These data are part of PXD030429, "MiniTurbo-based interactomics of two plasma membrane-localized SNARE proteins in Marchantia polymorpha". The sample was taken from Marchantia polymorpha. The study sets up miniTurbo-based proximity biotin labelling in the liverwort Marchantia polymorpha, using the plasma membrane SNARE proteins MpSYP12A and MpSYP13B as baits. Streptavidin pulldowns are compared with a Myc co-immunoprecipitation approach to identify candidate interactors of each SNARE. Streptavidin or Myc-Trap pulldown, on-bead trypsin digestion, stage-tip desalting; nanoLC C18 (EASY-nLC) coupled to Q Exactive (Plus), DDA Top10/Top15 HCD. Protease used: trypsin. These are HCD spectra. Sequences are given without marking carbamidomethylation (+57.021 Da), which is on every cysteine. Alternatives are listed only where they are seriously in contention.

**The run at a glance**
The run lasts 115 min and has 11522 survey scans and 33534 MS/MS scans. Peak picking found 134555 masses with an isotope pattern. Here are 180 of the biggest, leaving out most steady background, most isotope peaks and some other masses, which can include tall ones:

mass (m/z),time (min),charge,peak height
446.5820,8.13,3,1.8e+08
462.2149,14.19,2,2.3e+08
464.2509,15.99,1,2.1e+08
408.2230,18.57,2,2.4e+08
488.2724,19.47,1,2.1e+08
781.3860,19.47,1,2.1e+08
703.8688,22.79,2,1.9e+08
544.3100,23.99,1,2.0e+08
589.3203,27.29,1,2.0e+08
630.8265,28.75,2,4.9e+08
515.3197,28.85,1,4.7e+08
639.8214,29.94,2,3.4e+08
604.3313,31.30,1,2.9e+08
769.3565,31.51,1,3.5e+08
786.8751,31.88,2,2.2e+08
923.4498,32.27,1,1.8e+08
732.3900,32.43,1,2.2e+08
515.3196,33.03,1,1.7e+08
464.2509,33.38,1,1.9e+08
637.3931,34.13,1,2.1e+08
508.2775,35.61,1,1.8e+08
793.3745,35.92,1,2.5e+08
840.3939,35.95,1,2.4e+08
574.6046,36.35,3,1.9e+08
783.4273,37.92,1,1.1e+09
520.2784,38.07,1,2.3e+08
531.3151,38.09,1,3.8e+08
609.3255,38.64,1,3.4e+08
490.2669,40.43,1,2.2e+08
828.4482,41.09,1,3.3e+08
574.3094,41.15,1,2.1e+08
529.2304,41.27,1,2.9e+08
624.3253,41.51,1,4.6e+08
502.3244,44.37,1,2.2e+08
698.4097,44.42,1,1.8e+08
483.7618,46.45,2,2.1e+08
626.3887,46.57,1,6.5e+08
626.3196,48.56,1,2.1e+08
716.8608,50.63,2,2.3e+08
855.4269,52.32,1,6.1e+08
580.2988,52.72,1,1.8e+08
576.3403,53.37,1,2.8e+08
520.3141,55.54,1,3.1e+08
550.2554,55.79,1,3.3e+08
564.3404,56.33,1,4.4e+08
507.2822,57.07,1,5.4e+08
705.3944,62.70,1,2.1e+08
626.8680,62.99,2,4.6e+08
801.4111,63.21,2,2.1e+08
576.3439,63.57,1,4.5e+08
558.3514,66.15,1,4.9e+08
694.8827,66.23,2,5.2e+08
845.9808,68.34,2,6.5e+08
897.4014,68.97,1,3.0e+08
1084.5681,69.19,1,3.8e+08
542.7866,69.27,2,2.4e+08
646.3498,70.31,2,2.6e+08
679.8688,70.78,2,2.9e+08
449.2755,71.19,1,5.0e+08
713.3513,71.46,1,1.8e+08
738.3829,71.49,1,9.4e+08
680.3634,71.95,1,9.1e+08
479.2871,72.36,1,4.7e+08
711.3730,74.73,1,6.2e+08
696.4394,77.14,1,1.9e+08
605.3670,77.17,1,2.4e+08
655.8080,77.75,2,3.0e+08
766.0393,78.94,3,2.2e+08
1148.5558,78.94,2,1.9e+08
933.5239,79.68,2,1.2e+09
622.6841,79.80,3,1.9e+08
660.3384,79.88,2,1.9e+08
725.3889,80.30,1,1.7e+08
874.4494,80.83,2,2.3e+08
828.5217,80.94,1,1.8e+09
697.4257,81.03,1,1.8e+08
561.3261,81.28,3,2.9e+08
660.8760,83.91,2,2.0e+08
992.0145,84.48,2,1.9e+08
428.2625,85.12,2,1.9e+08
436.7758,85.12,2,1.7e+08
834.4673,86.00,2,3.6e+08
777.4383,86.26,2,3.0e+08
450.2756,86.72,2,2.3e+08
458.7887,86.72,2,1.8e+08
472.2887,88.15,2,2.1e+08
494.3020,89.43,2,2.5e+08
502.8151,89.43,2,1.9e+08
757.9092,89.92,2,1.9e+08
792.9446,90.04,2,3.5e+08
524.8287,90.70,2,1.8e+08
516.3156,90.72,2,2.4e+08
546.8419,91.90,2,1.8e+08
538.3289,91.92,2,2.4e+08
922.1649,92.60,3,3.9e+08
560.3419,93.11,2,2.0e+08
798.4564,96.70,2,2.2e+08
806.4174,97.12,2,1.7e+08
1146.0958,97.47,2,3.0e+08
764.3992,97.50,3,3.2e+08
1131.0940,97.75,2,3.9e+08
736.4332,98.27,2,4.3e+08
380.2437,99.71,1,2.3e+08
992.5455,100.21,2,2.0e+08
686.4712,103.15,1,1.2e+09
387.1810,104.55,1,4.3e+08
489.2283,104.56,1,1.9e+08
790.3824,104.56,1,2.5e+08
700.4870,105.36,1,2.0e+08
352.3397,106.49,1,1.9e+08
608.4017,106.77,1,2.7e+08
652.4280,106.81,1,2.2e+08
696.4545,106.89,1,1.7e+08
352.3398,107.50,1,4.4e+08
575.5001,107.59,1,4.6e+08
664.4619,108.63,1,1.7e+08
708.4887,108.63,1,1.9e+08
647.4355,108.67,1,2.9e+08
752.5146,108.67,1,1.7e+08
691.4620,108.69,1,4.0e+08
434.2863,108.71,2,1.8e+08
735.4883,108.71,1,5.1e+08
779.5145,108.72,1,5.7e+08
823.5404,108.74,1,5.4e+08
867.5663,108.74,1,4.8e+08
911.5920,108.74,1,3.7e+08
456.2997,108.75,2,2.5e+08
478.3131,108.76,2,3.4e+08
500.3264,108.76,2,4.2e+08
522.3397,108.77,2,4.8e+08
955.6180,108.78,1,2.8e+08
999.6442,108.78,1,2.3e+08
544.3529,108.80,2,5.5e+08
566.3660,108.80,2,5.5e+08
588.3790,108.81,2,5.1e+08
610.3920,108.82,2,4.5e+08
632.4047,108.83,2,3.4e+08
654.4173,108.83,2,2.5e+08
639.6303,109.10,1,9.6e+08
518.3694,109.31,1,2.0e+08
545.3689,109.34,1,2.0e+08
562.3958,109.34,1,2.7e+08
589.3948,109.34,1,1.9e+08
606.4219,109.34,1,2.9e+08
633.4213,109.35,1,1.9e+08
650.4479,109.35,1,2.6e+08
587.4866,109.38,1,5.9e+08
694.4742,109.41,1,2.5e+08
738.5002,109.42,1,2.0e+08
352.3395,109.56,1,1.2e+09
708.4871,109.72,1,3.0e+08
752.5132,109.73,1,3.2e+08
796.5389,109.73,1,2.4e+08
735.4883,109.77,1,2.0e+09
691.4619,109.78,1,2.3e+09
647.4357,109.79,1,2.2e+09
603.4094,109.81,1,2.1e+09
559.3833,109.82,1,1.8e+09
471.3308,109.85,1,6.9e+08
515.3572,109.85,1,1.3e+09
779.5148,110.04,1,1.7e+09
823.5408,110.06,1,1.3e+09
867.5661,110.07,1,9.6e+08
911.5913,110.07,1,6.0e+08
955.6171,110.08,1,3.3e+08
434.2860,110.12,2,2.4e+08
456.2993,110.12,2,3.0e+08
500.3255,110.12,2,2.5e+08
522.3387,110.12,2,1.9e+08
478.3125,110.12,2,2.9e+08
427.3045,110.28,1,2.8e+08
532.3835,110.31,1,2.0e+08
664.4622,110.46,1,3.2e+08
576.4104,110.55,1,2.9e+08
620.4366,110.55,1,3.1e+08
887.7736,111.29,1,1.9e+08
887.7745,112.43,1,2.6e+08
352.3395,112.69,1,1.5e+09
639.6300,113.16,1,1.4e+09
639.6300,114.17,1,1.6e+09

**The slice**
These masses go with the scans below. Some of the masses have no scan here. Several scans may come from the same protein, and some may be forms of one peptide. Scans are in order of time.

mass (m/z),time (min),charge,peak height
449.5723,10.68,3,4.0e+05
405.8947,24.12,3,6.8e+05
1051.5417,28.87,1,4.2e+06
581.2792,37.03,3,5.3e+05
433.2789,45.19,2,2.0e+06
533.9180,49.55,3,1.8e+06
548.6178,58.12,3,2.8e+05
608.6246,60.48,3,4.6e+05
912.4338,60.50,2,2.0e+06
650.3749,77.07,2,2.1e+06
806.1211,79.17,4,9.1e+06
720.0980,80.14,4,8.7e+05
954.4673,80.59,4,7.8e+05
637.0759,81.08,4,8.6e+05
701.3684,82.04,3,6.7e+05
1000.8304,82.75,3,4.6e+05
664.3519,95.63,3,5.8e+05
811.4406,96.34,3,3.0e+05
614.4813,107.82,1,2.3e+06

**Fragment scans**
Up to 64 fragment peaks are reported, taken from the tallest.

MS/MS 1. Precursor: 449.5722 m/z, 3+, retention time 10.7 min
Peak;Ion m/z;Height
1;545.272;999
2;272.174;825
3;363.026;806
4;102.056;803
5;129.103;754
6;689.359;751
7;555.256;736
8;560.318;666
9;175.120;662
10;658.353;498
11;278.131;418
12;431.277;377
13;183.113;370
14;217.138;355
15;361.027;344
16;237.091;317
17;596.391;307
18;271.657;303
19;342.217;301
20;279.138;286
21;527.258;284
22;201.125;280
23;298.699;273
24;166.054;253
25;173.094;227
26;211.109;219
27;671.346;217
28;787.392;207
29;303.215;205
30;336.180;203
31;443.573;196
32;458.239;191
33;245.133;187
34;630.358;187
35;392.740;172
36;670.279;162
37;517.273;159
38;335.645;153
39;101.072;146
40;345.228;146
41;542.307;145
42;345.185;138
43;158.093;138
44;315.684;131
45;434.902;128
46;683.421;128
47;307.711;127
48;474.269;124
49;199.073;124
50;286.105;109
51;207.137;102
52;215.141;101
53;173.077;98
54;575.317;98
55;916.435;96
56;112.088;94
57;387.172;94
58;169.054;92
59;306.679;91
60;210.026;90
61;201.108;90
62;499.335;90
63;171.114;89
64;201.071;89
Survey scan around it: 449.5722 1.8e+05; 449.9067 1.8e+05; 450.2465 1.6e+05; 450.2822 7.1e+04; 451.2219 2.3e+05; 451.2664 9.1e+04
Interpretation: TRAESLEEQKR (almost certain)
From: FHA domain-containing protein (Mp_1g04060, A0AAF6ALB1)
Fragment matches: 101.07 (Imm-Q), 102.06 (Imm-E), 112.09 (Imm-R-17), 158.09 (y1-17), 175.12 (y1), 271.66 (y4-18^2), 303.22 (y2), 336.18 (y5-18^2), 345.19 (y5^2), 431.28 (y3), 443.57 (parent-18^3), 458.24 (b4), 517.27 (a5), 527.26 (b5-18), 542.31 (y4-18), 545.27 (b5), 560.32 (y4), 630.36 (a6), 658.35 (b6), 671.35 (y5-18), 689.36 (y5), 787.39 (b7), 916.44 (b8)

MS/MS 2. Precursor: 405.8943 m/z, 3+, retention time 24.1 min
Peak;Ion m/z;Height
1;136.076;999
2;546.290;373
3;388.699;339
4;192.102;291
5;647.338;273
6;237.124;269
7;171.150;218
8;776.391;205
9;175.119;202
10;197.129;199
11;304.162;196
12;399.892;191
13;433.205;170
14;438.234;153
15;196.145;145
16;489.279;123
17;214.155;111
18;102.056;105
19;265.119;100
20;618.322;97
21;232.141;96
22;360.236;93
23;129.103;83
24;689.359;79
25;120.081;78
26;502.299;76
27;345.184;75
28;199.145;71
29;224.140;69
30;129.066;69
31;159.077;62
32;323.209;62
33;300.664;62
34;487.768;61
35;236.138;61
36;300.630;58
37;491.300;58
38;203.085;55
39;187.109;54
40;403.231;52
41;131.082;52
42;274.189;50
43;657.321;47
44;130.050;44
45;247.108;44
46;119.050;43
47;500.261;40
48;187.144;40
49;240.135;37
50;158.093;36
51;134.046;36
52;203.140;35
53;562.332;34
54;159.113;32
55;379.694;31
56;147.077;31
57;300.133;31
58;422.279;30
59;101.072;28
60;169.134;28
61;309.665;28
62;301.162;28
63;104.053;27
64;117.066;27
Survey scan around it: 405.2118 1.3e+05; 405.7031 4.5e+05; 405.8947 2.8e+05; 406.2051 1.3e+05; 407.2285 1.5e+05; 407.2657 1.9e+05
Interpretation: QIVVSAEEKGR (almost certain)
From: FHA domain-containing protein (Mp_1g04060, A0AAF6ALB1)
Fragment matches: 101.07 (a1), 102.06 (Imm-E), 158.09 (y1-17), 175.12 (y1), 214.16 (a2), 224.14 (b2-18), 232.14 (y2), 236.14 (y4-18^2), 309.67 (y5^2), 323.21 (b3-18), 345.18 (y6^2), 360.24 (y3), 379.69 (y7-18^2), 388.70 (y7^2), 399.89 (parent-18^3), 422.28 (b4-18), 438.23 (y8^2), 487.77 (y9^2), 489.28 (y4), 618.32 (y5), 689.36 (y6), 776.39 (y7)

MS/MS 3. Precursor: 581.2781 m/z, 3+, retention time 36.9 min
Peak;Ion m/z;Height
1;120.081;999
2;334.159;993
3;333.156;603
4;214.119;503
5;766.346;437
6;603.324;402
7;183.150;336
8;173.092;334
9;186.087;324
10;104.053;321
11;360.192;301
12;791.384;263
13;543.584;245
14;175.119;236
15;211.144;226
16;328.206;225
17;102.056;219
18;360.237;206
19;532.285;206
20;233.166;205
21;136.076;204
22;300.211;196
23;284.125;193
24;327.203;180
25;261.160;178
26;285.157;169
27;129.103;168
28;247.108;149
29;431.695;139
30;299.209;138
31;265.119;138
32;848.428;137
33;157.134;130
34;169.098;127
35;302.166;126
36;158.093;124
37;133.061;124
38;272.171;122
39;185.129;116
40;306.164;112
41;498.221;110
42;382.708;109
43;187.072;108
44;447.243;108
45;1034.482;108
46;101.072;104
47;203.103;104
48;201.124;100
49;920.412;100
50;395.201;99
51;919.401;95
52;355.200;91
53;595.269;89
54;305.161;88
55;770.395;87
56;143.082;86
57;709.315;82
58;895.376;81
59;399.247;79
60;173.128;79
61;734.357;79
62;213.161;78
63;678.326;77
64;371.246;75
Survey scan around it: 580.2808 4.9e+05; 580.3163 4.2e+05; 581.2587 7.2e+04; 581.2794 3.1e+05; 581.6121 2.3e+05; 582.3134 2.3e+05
Interpretation: IPPADVDNEGMAGDGKR (almost certain)
From: FHA domain-containing protein (Mp_1g04060, A0AAF6ALB1)
Fragment matches: 102.06 (Imm-E), 104.05 (Imm-M), 158.09 (y1-17), 175.12 (y1), 183.15 (a2), 211.14 (b2), 284.13 (internal-PAD), 302.17 (y6^2), 360.24 (y3), 498.22 (internal-PADVD), 532.29 (y5), 543.58 (y16^3), 595.27 (internal-PPADVD), 603.32 (y6), 709.32 (y14-17^2), 734.36 (y7), 766.35 (y15^2), 791.38 (y8), 1034.48 (y10)

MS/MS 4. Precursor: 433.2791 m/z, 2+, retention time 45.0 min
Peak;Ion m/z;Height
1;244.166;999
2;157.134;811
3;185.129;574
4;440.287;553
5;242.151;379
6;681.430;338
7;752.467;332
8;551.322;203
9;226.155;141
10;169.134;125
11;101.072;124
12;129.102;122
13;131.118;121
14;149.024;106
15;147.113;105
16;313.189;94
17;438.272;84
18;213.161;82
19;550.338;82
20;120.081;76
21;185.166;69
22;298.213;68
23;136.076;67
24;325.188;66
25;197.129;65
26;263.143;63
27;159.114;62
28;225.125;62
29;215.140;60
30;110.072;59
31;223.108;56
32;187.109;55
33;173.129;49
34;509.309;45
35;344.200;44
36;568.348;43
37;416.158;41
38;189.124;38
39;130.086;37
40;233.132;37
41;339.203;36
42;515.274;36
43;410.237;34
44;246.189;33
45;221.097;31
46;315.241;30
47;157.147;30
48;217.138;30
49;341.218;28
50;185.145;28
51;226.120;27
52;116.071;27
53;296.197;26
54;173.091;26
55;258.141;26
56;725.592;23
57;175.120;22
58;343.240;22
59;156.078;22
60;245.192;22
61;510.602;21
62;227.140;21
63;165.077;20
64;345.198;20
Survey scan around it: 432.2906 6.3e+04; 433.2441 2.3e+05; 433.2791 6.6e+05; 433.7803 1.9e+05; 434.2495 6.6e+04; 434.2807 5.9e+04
Interpretation: LALQPVPK (almost certain)
From: FHA domain-containing protein (Mp_1g04060, A0AAF6ALB1)
Fragment matches: 101.07 (Imm-Q), 129.10 (y1-18), 130.09 (y1-17), 147.11 (y1), 157.13 (a2), 169.13 (internal-PV-28), 185.13 (b2), 197.13 (internal-PV), 226.12 (internal-QP), 226.16 (y2-18), 227.14 (y2-17), 242.15 (internal-LQ), 244.17 (y2), 298.21 (b3), 313.19 (internal-ALQ), 325.19 (internal-QPV), 339.20 (internal-LQP), 341.22 (y6^2), 410.24 (internal-ALQP), 438.27 (internal-LQPV), 440.29 (y4), 551.32 (y5-17), 568.35 (y5), 681.43 (y6), 752.47 (y7)

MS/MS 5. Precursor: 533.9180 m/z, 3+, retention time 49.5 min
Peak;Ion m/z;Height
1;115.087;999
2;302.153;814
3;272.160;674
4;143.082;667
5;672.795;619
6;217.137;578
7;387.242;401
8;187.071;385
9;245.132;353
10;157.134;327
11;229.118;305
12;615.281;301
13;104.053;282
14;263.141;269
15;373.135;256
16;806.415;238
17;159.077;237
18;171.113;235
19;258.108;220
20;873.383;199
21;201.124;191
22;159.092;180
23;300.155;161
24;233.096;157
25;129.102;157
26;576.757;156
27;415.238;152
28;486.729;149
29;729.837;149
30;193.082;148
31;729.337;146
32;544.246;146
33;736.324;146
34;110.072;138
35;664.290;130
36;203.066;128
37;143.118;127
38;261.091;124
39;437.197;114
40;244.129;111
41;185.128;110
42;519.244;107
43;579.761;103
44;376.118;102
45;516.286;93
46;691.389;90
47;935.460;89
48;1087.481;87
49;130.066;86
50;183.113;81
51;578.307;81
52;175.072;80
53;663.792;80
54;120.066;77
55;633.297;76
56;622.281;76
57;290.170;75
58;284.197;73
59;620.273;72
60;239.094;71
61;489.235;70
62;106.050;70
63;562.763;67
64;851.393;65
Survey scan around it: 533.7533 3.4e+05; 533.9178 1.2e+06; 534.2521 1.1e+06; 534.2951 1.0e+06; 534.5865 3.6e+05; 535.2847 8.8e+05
Interpretation: AAIDAADVHNKWDSS (almost certain)
From: Large ribosomal subunit protein eL14 domain-containing protein (AXG93_1333s1040, A0A176WRL1)
Fragment matches: 106.05 (y1), 110.07 (Imm-H), 115.09 (a2), 143.08 (b2), 159.09 (Imm-W), 175.07 (y2-18), 193.08 (y2), 258.11 (internal-DAA), 300.16 (internal-AID), 373.14 (internal-DAAD), 437.20 (y7^2), 486.73 (y8^2), 544.25 (y9^2), 579.76 (y10^2), 615.28 (y11^2), 622.28 (y5), 663.79 (y12-18^2), 664.29 (y12-18^2 iso1), 672.80 (y12^2), 729.34 (y13^2), 729.84 (y13^2 iso1), 736.32 (y6), 873.38 (y7), 1087.48 (y9)

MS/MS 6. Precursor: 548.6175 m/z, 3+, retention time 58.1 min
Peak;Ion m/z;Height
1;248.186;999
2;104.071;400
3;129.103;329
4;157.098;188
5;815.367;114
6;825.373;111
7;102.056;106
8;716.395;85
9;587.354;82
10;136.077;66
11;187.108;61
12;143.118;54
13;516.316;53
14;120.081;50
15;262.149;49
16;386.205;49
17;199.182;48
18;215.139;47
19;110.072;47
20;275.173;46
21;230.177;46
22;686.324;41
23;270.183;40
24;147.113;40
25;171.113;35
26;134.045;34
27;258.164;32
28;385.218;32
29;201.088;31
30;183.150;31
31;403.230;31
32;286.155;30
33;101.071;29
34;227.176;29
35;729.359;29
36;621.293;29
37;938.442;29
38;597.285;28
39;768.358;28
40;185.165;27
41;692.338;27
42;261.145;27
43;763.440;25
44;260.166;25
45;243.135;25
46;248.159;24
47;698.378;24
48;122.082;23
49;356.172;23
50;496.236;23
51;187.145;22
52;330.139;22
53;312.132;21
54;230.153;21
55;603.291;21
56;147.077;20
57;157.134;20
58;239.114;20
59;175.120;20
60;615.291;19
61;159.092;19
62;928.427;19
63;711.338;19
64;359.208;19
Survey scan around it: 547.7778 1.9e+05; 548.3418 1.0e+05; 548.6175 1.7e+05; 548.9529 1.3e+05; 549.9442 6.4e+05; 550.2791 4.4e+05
Interpretation: AFHSTAAEIEALQQK (almost certain)
From: FHA domain-containing protein (Mp_1g04060, A0AAF6ALB1)
Fragment matches: 101.07 (Imm-Q), 102.06 (Imm-E), 110.07 (Imm-H), 120.08 (Imm-F), 129.10 (y1-18), 147.11 (y1), 275.17 (y2), 356.17 (b3), 385.22 (y3-18), 386.21 (y3-17), 403.23 (y3), 516.32 (y4), 587.35 (y5), 597.29 (b6-18), 615.29 (b6), 686.32 (b7), 698.38 (y6-18), 716.40 (y6), 815.37 (b8)

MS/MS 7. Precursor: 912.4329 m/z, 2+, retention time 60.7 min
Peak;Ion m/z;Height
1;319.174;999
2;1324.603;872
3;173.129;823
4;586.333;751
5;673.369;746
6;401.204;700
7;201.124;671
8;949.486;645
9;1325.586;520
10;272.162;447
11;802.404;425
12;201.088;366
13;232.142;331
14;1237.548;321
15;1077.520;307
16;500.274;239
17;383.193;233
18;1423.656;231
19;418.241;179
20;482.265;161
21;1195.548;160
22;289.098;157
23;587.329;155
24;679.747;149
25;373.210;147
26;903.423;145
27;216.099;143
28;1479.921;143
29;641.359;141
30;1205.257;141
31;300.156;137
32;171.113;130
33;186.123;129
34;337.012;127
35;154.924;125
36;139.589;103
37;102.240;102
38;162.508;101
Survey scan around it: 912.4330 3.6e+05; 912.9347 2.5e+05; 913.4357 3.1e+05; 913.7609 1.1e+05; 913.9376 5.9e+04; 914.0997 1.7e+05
Interpretation: TVAEVSCQFESPAVSGR (almost certain)
From: FHA domain-containing protein (Mp_1g04060, A0AAF6ALB1)
Fragment matches: 171.11 (internal-VA), 173.13 (a2), 201.09 (internal-AE), 201.12 (b2), 232.14 (y2), 272.16 (b3), 289.10 (internal-CQ), 300.16 (internal-VAE), 319.17 (y3), 373.21 (a4), 383.19 (b4-18), 401.20 (b4), 418.24 (y4), 482.27 (b5-18), 500.27 (b5), 586.33 (y6), 673.37 (y7), 802.40 (y8), 903.42 (parent-18^2), 949.49 (y9), 1077.52 (y10), 1237.55 (y11), 1324.60 (y12), 1423.66 (y13)

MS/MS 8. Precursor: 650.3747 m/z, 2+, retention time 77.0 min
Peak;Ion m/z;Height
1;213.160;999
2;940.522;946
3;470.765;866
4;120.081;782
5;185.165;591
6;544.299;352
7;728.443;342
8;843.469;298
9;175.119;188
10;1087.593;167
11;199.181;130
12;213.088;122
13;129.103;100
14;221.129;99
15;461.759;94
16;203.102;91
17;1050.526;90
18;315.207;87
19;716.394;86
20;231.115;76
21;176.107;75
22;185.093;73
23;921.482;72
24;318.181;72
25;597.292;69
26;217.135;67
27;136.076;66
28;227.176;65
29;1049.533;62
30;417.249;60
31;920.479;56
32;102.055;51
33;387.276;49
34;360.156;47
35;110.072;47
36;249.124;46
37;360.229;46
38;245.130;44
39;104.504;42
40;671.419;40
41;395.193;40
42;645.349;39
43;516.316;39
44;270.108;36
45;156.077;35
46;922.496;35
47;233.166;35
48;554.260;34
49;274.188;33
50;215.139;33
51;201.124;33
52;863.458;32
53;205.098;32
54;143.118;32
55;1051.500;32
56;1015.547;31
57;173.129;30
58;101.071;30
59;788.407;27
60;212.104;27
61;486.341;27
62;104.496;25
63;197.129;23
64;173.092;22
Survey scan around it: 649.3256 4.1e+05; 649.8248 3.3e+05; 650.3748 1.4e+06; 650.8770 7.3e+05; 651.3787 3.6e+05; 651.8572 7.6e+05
Interpretation: VLFPDGGQVLVR (almost certain)
From: FHA domain-containing protein (Mp_1g04060, A0AAF6ALB1)
Fragment matches: 101.07 (Imm-Q), 120.08 (Imm-F), 175.12 (y1), 185.09 (internal-PD-28), 185.17 (a2), 213.09 (internal-PD), 213.16 (b2), 217.14 (internal-FP-28), 245.13 (internal-FP), 270.11 (internal-PDG), 274.19 (y2), 360.16 (internal-FPD), 360.23 (b3), 387.28 (y3), 461.76 (y9-18^2), 470.77 (y9^2), 486.34 (y4), 544.30 (y10^2), 554.26 (internal-PDGGQV), 671.42 (y6), 728.44 (y7), 843.47 (y8), 940.52 (y9), 1087.59 (y10)

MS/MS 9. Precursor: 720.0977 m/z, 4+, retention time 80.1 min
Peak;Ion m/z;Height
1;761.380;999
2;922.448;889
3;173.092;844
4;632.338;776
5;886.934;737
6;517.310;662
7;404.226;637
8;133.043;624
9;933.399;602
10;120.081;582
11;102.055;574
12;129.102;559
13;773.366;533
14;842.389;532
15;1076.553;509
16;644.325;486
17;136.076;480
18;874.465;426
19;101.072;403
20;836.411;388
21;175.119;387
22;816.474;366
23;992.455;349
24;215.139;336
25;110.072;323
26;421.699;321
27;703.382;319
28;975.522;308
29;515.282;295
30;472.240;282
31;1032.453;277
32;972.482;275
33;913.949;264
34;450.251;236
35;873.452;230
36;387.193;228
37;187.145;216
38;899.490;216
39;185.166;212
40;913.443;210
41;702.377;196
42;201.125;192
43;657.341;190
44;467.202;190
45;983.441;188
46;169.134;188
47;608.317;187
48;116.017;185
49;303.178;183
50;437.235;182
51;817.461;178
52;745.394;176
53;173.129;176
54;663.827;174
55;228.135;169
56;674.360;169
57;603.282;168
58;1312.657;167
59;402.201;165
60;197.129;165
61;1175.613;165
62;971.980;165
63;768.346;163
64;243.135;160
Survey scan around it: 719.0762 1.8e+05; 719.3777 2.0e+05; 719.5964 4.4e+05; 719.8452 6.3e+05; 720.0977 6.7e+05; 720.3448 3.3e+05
Interpretation: KASDLEECVATCAQHVTTIEDLTQR picked at isotope +2 (almost certain)
From: FHA domain-containing protein (Mp_1g04060, A0AAF6ALB1)
Fragment matches: 101.07 (Imm-Q), 102.06 (Imm-E), 110.07 (Imm-H), 133.04 (Imm-C(cam)), 173.09 (internal-AT), 173.13 (internal-VT-28), 175.12 (y1), 187.15 (internal-TI-28), 197.13 (internal-TI-18), 201.13 (internal-VT), 215.14 (internal-TI), 243.14 (internal-LE), 303.18 (y2), 387.19 (b7^2), 402.20 (b4), 404.23 (y3), 467.20 (b8^2), 515.28 (b5), 517.31 (y4), 632.34 (y5), 644.33 (b6), 761.38 (y6), 773.37 (b7), 836.41 (y14^2), 874.47 (y7), 886.93 (y15^2), 913.44 (y16-18^2), 913.95 (y16-17^2), 922.45 (y16^2), 933.40 (b8), 971.98 (y17^2), 972.48 (y17^2 iso1), 975.52 (y8), 992.46 (b18-18^2), 1032.45 (b9), 1076.55 (y9), 1175.61 (y10)

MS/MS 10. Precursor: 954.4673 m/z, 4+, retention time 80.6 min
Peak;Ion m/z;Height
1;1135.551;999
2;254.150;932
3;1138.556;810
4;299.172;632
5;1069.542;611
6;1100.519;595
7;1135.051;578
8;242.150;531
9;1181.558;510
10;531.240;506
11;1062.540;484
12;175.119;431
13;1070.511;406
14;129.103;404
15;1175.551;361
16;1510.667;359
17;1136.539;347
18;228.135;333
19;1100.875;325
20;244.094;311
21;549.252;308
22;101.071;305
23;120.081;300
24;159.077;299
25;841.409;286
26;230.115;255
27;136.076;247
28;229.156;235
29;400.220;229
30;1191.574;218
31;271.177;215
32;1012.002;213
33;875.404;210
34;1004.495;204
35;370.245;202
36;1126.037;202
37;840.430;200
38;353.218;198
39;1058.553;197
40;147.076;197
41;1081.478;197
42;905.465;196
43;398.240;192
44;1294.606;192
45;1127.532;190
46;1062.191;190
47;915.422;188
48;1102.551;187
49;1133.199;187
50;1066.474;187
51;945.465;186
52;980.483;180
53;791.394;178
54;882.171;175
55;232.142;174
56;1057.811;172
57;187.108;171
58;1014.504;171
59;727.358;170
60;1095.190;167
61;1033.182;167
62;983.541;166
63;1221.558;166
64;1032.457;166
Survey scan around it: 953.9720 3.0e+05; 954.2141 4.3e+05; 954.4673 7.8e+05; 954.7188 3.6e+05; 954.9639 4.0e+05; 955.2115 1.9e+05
Interpretation: GTIQDDSGTKVQNSLMDNTQVLDHGQLDATQVLDR picked at isotope +2 (highly likely)
From: FHA domain-containing protein (Mp_1g04060, A0AAF6ALB1)
Fragment matches: 101.07 (Imm-Q), 159.08 (b2), 175.12 (y1), 254.15 (b3-18), 299.17 (internal-GQL), 400.22 (b4), 840.43 (y15^2), 1012.00 (y18^2), 1069.54 (y19^2), 1102.55 (b11), 1126.04 (y20-18^2), 1135.05 (y20^2), 1135.55 (y20^2 iso1), 1138.56 (y31^3), 1191.57 (y21^2)

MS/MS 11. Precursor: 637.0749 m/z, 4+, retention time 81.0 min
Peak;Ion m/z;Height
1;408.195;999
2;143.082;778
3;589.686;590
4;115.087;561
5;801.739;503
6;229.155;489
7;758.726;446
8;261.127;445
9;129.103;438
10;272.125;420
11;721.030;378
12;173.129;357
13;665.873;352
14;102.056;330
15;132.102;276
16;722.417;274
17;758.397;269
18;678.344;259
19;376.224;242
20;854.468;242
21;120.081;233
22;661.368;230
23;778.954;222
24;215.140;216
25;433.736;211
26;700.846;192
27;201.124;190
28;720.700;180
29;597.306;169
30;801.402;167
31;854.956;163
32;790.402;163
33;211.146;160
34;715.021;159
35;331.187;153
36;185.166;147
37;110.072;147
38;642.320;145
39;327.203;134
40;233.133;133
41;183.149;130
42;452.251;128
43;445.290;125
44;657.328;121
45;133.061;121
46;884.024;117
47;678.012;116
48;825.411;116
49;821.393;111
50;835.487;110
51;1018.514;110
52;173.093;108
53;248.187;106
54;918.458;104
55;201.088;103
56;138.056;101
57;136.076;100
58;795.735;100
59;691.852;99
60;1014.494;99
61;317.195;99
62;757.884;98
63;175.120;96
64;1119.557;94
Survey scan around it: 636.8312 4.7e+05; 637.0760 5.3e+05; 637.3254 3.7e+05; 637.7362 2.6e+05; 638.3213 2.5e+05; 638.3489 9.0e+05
Interpretation: AAELQDELRHVYTDLESEKAAR picked at isotope +1 (almost certain)
From: FHA domain-containing protein (Mp_1g04060, A0AAF6ALB1)
Fragment matches: 102.06 (Imm-E), 110.07 (Imm-H), 115.09 (a2), 136.08 (Imm-Y), 143.08 (b2), 175.12 (y1), 272.13 (b3), 317.20 (y3), 331.19 (y6^2), 445.29 (y4), 452.25 (y8^2), 661.37 (y6), 678.01 (y17^3), 678.34 (y17^3 iso1), 720.70 (y18^3), 721.03 (y18^3 iso1), 758.40 (y19^3), 758.73 (y19^3 iso1), 790.40 (y7), 801.40 (y20^3), 801.74 (y20^3 iso1), 821.39 (b14^2), 1018.51 (y9), 1119.56 (y10)

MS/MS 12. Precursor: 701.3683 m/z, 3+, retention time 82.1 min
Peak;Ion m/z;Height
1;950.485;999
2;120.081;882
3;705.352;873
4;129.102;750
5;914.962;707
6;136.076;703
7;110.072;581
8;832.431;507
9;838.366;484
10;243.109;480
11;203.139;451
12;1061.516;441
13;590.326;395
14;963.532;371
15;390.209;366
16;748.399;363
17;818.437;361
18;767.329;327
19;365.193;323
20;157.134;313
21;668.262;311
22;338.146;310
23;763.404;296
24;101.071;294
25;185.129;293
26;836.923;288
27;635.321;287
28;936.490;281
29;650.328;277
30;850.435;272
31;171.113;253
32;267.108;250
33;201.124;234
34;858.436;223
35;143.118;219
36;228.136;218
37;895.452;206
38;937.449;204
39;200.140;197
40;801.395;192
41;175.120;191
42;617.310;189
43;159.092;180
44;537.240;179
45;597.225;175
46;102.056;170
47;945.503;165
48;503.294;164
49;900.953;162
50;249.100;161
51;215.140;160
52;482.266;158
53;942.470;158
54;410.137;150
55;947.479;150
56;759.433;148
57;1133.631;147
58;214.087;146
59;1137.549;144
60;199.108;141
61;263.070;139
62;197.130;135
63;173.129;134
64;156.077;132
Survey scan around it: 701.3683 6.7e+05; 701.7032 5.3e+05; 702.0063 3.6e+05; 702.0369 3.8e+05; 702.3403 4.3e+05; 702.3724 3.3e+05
Interpretation: VQHGDIISLVAVSEHENALA (almost certain)
From: FHA domain-containing protein (Mp_1g04060, A0AAF6ALB1)
Fragment matches: 101.07 (Imm-Q), 102.06 (Imm-E), 110.07 (Imm-H), 185.13 (y2-18), 200.14 (a2), 203.14 (y2), 228.14 (b2), 365.19 (b3), 482.27 (b9^2), 537.24 (b5), 650.33 (b6), 763.40 (b7), 832.43 (b8-18), 850.44 (b8), 914.96 (b17^2), 945.50 (b9-18), 950.49 (b18^2), 963.53 (b9), 1133.63 (b11)

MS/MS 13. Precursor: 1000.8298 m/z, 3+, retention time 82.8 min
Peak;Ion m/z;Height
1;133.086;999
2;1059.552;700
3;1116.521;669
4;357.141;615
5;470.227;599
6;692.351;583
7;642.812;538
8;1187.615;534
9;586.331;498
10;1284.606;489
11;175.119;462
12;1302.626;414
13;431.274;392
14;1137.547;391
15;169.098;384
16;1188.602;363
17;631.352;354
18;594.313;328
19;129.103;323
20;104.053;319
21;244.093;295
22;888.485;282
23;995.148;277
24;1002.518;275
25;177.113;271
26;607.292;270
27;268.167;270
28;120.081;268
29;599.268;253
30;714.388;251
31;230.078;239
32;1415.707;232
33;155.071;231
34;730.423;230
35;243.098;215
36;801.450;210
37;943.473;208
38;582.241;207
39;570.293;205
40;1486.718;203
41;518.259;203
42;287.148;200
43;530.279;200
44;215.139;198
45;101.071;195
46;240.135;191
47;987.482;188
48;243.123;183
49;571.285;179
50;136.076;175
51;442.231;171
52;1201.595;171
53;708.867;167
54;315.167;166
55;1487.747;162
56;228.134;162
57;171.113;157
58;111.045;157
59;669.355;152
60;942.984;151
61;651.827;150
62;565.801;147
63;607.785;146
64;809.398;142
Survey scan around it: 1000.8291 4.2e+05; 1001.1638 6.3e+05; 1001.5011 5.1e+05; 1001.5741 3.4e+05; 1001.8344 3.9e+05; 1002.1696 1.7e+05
Interpretation: [+42.0106]-AENLEKPYEPAVMALDGAGNSAVAEAGKR (almost certain)
From: FHA domain-containing protein (Mp_1g04060, A0AAF6ALB1)
Fragment matches: 104.05 (Imm-M), 136.08 (Imm-Y), 169.10 (internal-PA), 171.11 (internal-AV), 175.12 (y1), 228.13 (internal-NL), 243.10 (b2), 244.09 (internal-EN), 268.17 (internal-PAV), 357.14 (b3), 431.27 (y4), 442.23 (a4), 470.23 (b4), 518.26 (internal-EKPY), 530.28 (y11^2), 565.80 (y12^2), 582.24 (b5-17), 594.31 (y13^2), 599.27 (b5), 607.29 (b10^2), 631.35 (y6), 642.81 (b11^2), 651.83 (y14^2), 692.35 (b12^2), 730.42 (y7), 801.45 (y8), 809.40 (y17^2), 888.49 (y9), 942.98 (y20^2), 987.48 (b8), 995.15 (parent-17^3), 1002.52 (y10), 1059.55 (y11), 1116.52 (b9), 1137.55 (y23^2), 1187.62 (y13), 1201.60 (y24^2), 1284.61 (b11), 1302.63 (y14), 1415.71 (y15)

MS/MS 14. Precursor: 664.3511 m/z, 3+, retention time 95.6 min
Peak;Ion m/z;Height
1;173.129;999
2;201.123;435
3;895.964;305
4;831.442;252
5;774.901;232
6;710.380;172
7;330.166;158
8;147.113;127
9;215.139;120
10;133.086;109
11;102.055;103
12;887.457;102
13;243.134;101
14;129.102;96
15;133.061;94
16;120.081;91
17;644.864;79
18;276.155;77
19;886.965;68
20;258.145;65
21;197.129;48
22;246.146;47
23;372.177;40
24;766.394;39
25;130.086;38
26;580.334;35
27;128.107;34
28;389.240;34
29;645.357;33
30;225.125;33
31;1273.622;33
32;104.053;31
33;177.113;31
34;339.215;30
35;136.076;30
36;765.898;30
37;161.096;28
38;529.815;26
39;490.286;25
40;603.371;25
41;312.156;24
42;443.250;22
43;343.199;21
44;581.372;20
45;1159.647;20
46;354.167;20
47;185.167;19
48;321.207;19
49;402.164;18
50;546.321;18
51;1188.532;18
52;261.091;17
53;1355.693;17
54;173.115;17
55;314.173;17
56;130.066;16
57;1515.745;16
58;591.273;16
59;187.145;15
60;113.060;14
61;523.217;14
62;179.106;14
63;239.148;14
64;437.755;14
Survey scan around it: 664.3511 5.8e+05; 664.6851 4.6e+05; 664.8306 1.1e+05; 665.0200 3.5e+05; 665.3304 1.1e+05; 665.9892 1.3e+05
Interpretation: SLELEMETAIRDLTLEK (almost certain)
From: FHA domain-containing protein (Mp_1g04060, A0AAF6ALB1)
Fragment matches: 102.06 (Imm-E), 104.05 (Imm-M), 129.10 (y1-18), 130.07 (y2-17^2), 130.09 (y1-17), 147.11 (y1), 173.13 (a2), 187.15 (internal-LT-28), 197.13 (internal-LT-18), 201.12 (b2), 215.14 (internal-LT), 225.13 (internal-LE-18), 243.13 (internal-LE), 258.15 (y2-18), 261.09 (internal-EM), 276.16 (y2), 312.16 (b3-18), 330.17 (b3), 354.17 (internal-ELE-18), 372.18 (internal-ELE), 389.24 (y3), 437.76 (y7^2), 443.25 (b4), 490.29 (y4), 529.82 (y9^2), 580.33 (y10^2), 603.37 (y5), 644.86 (y11^2), 710.38 (y12^2), 765.90 (y13-18^2), 766.39 (y13-17^2), 774.90 (y13^2), 831.44 (y14^2), 886.97 (y15-18^2), 887.46 (y15-17^2), 895.96 (y15^2)

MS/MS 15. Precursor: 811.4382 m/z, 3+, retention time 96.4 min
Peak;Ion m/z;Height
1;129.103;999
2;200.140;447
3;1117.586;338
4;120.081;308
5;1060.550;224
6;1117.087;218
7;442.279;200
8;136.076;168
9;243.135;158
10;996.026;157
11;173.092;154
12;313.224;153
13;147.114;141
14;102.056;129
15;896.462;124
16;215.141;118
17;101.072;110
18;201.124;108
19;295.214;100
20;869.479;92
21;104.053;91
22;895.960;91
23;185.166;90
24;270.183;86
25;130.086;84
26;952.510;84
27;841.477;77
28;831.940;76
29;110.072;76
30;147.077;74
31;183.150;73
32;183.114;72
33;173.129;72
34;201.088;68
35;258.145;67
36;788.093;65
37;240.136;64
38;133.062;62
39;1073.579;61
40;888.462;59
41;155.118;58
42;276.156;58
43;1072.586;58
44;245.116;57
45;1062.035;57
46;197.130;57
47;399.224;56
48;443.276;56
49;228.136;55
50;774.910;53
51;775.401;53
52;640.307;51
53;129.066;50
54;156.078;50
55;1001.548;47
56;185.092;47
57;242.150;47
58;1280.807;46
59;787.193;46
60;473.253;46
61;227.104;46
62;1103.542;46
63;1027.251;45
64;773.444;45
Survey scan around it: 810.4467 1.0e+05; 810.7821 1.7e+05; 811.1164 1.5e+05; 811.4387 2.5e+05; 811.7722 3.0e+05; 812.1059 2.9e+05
Compared with scan 14, this peptide measures about 441.26 Da heavier. Recurring here: scan 14's y1, y2, y13^2 and y15^2.
Interpretation: AKIESLELEMETAIRDLTLEK (highly likely)
From: FHA domain-containing protein (Mp_1g04060, A0AAF6ALB1)
Fragment matches: 102.06 (Imm-E), 104.05 (Imm-M), 129.10 (y1-18), 130.09 (y1-17), 147.11 (y1), 183.11 (b2-17), 200.14 (b2), 258.15 (y2-18), 276.16 (y2), 295.21 (b3-18), 313.22 (b3), 442.28 (internal-TAIR), 774.91 (y13^2), 895.96 (y15^2), 896.46 (y15^2 iso1), 952.51 (y16^2), 996.03 (y17^2), 1060.55 (y18^2), 1117.09 (y19^2), 1117.59 (y19^2 iso1)

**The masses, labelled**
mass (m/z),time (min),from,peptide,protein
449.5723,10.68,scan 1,TRAESLEEQKR,FHA domain-containing protein (A0AAF6ALB1)
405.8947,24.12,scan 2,QIVVSAEEKGR,FHA domain-containing protein (A0AAF6ALB1)
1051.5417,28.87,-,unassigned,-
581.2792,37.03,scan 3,IPPADVDNEGMAGDGKR,FHA domain-containing protein (A0AAF6ALB1)
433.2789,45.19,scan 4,LALQPVPK,FHA domain-containing protein (A0AAF6ALB1)
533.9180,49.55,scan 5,AAIDAADVHNKWDSS,Large ribosomal subunit protein eL14 domain-containing protein (A0A176WRL1)
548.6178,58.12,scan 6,AFHSTAAEIEALQQK,FHA domain-containing protein (A0AAF6ALB1)
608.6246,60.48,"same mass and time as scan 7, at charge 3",TVAEVSCQFESPAVSGR,FHA domain-containing protein (A0AAF6ALB1)
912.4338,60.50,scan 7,TVAEVSCQFESPAVSGR,FHA domain-containing protein (A0AAF6ALB1)
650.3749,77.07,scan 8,VLFPDGGQVLVR,FHA domain-containing protein (A0AAF6ALB1)
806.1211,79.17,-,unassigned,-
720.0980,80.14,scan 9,KASDLEECVATCAQHVTTIEDLTQR picked at isotope +2,FHA domain-containing protein (A0AAF6ALB1)
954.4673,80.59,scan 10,GTIQDDSGTKVQNSLMDNTQVLDHGQLDATQVLDR picked at isotope +2,FHA domain-containing protein (A0AAF6ALB1)
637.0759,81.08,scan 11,AAELQDELRHVYTDLESEKAAR picked at isotope +1,FHA domain-containing protein (A0AAF6ALB1)
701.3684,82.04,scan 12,VQHGDIISLVAVSEHENALA,FHA domain-containing protein (A0AAF6ALB1)
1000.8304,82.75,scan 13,[+42.0106]-AENLEKPYEPAVMALDGAGNSAVAEAGKR,FHA domain-containing protein (A0AAF6ALB1)
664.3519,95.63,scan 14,SLELEMETAIRDLTLEK,FHA domain-containing protein (A0AAF6ALB1)
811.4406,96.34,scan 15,AKIESLELEMETAIRDLTLEK,FHA domain-containing protein (A0AAF6ALB1)
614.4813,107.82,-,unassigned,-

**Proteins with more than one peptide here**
- Scans 1, 2, 3, 4, 6, 7, 8, 9, 10, 11, 12, 13, 14 and 15: 14 peptides of FHA domain-containing protein (Mp_1g04060, A0AAF6ALB1). These scans cover residues 2-30, 61-68, 105-121, 177-196, 215-231, 313-337, 391-401, 443-453, 473-494, 499-519, 539-553 and 682-728 of its 1035 residues.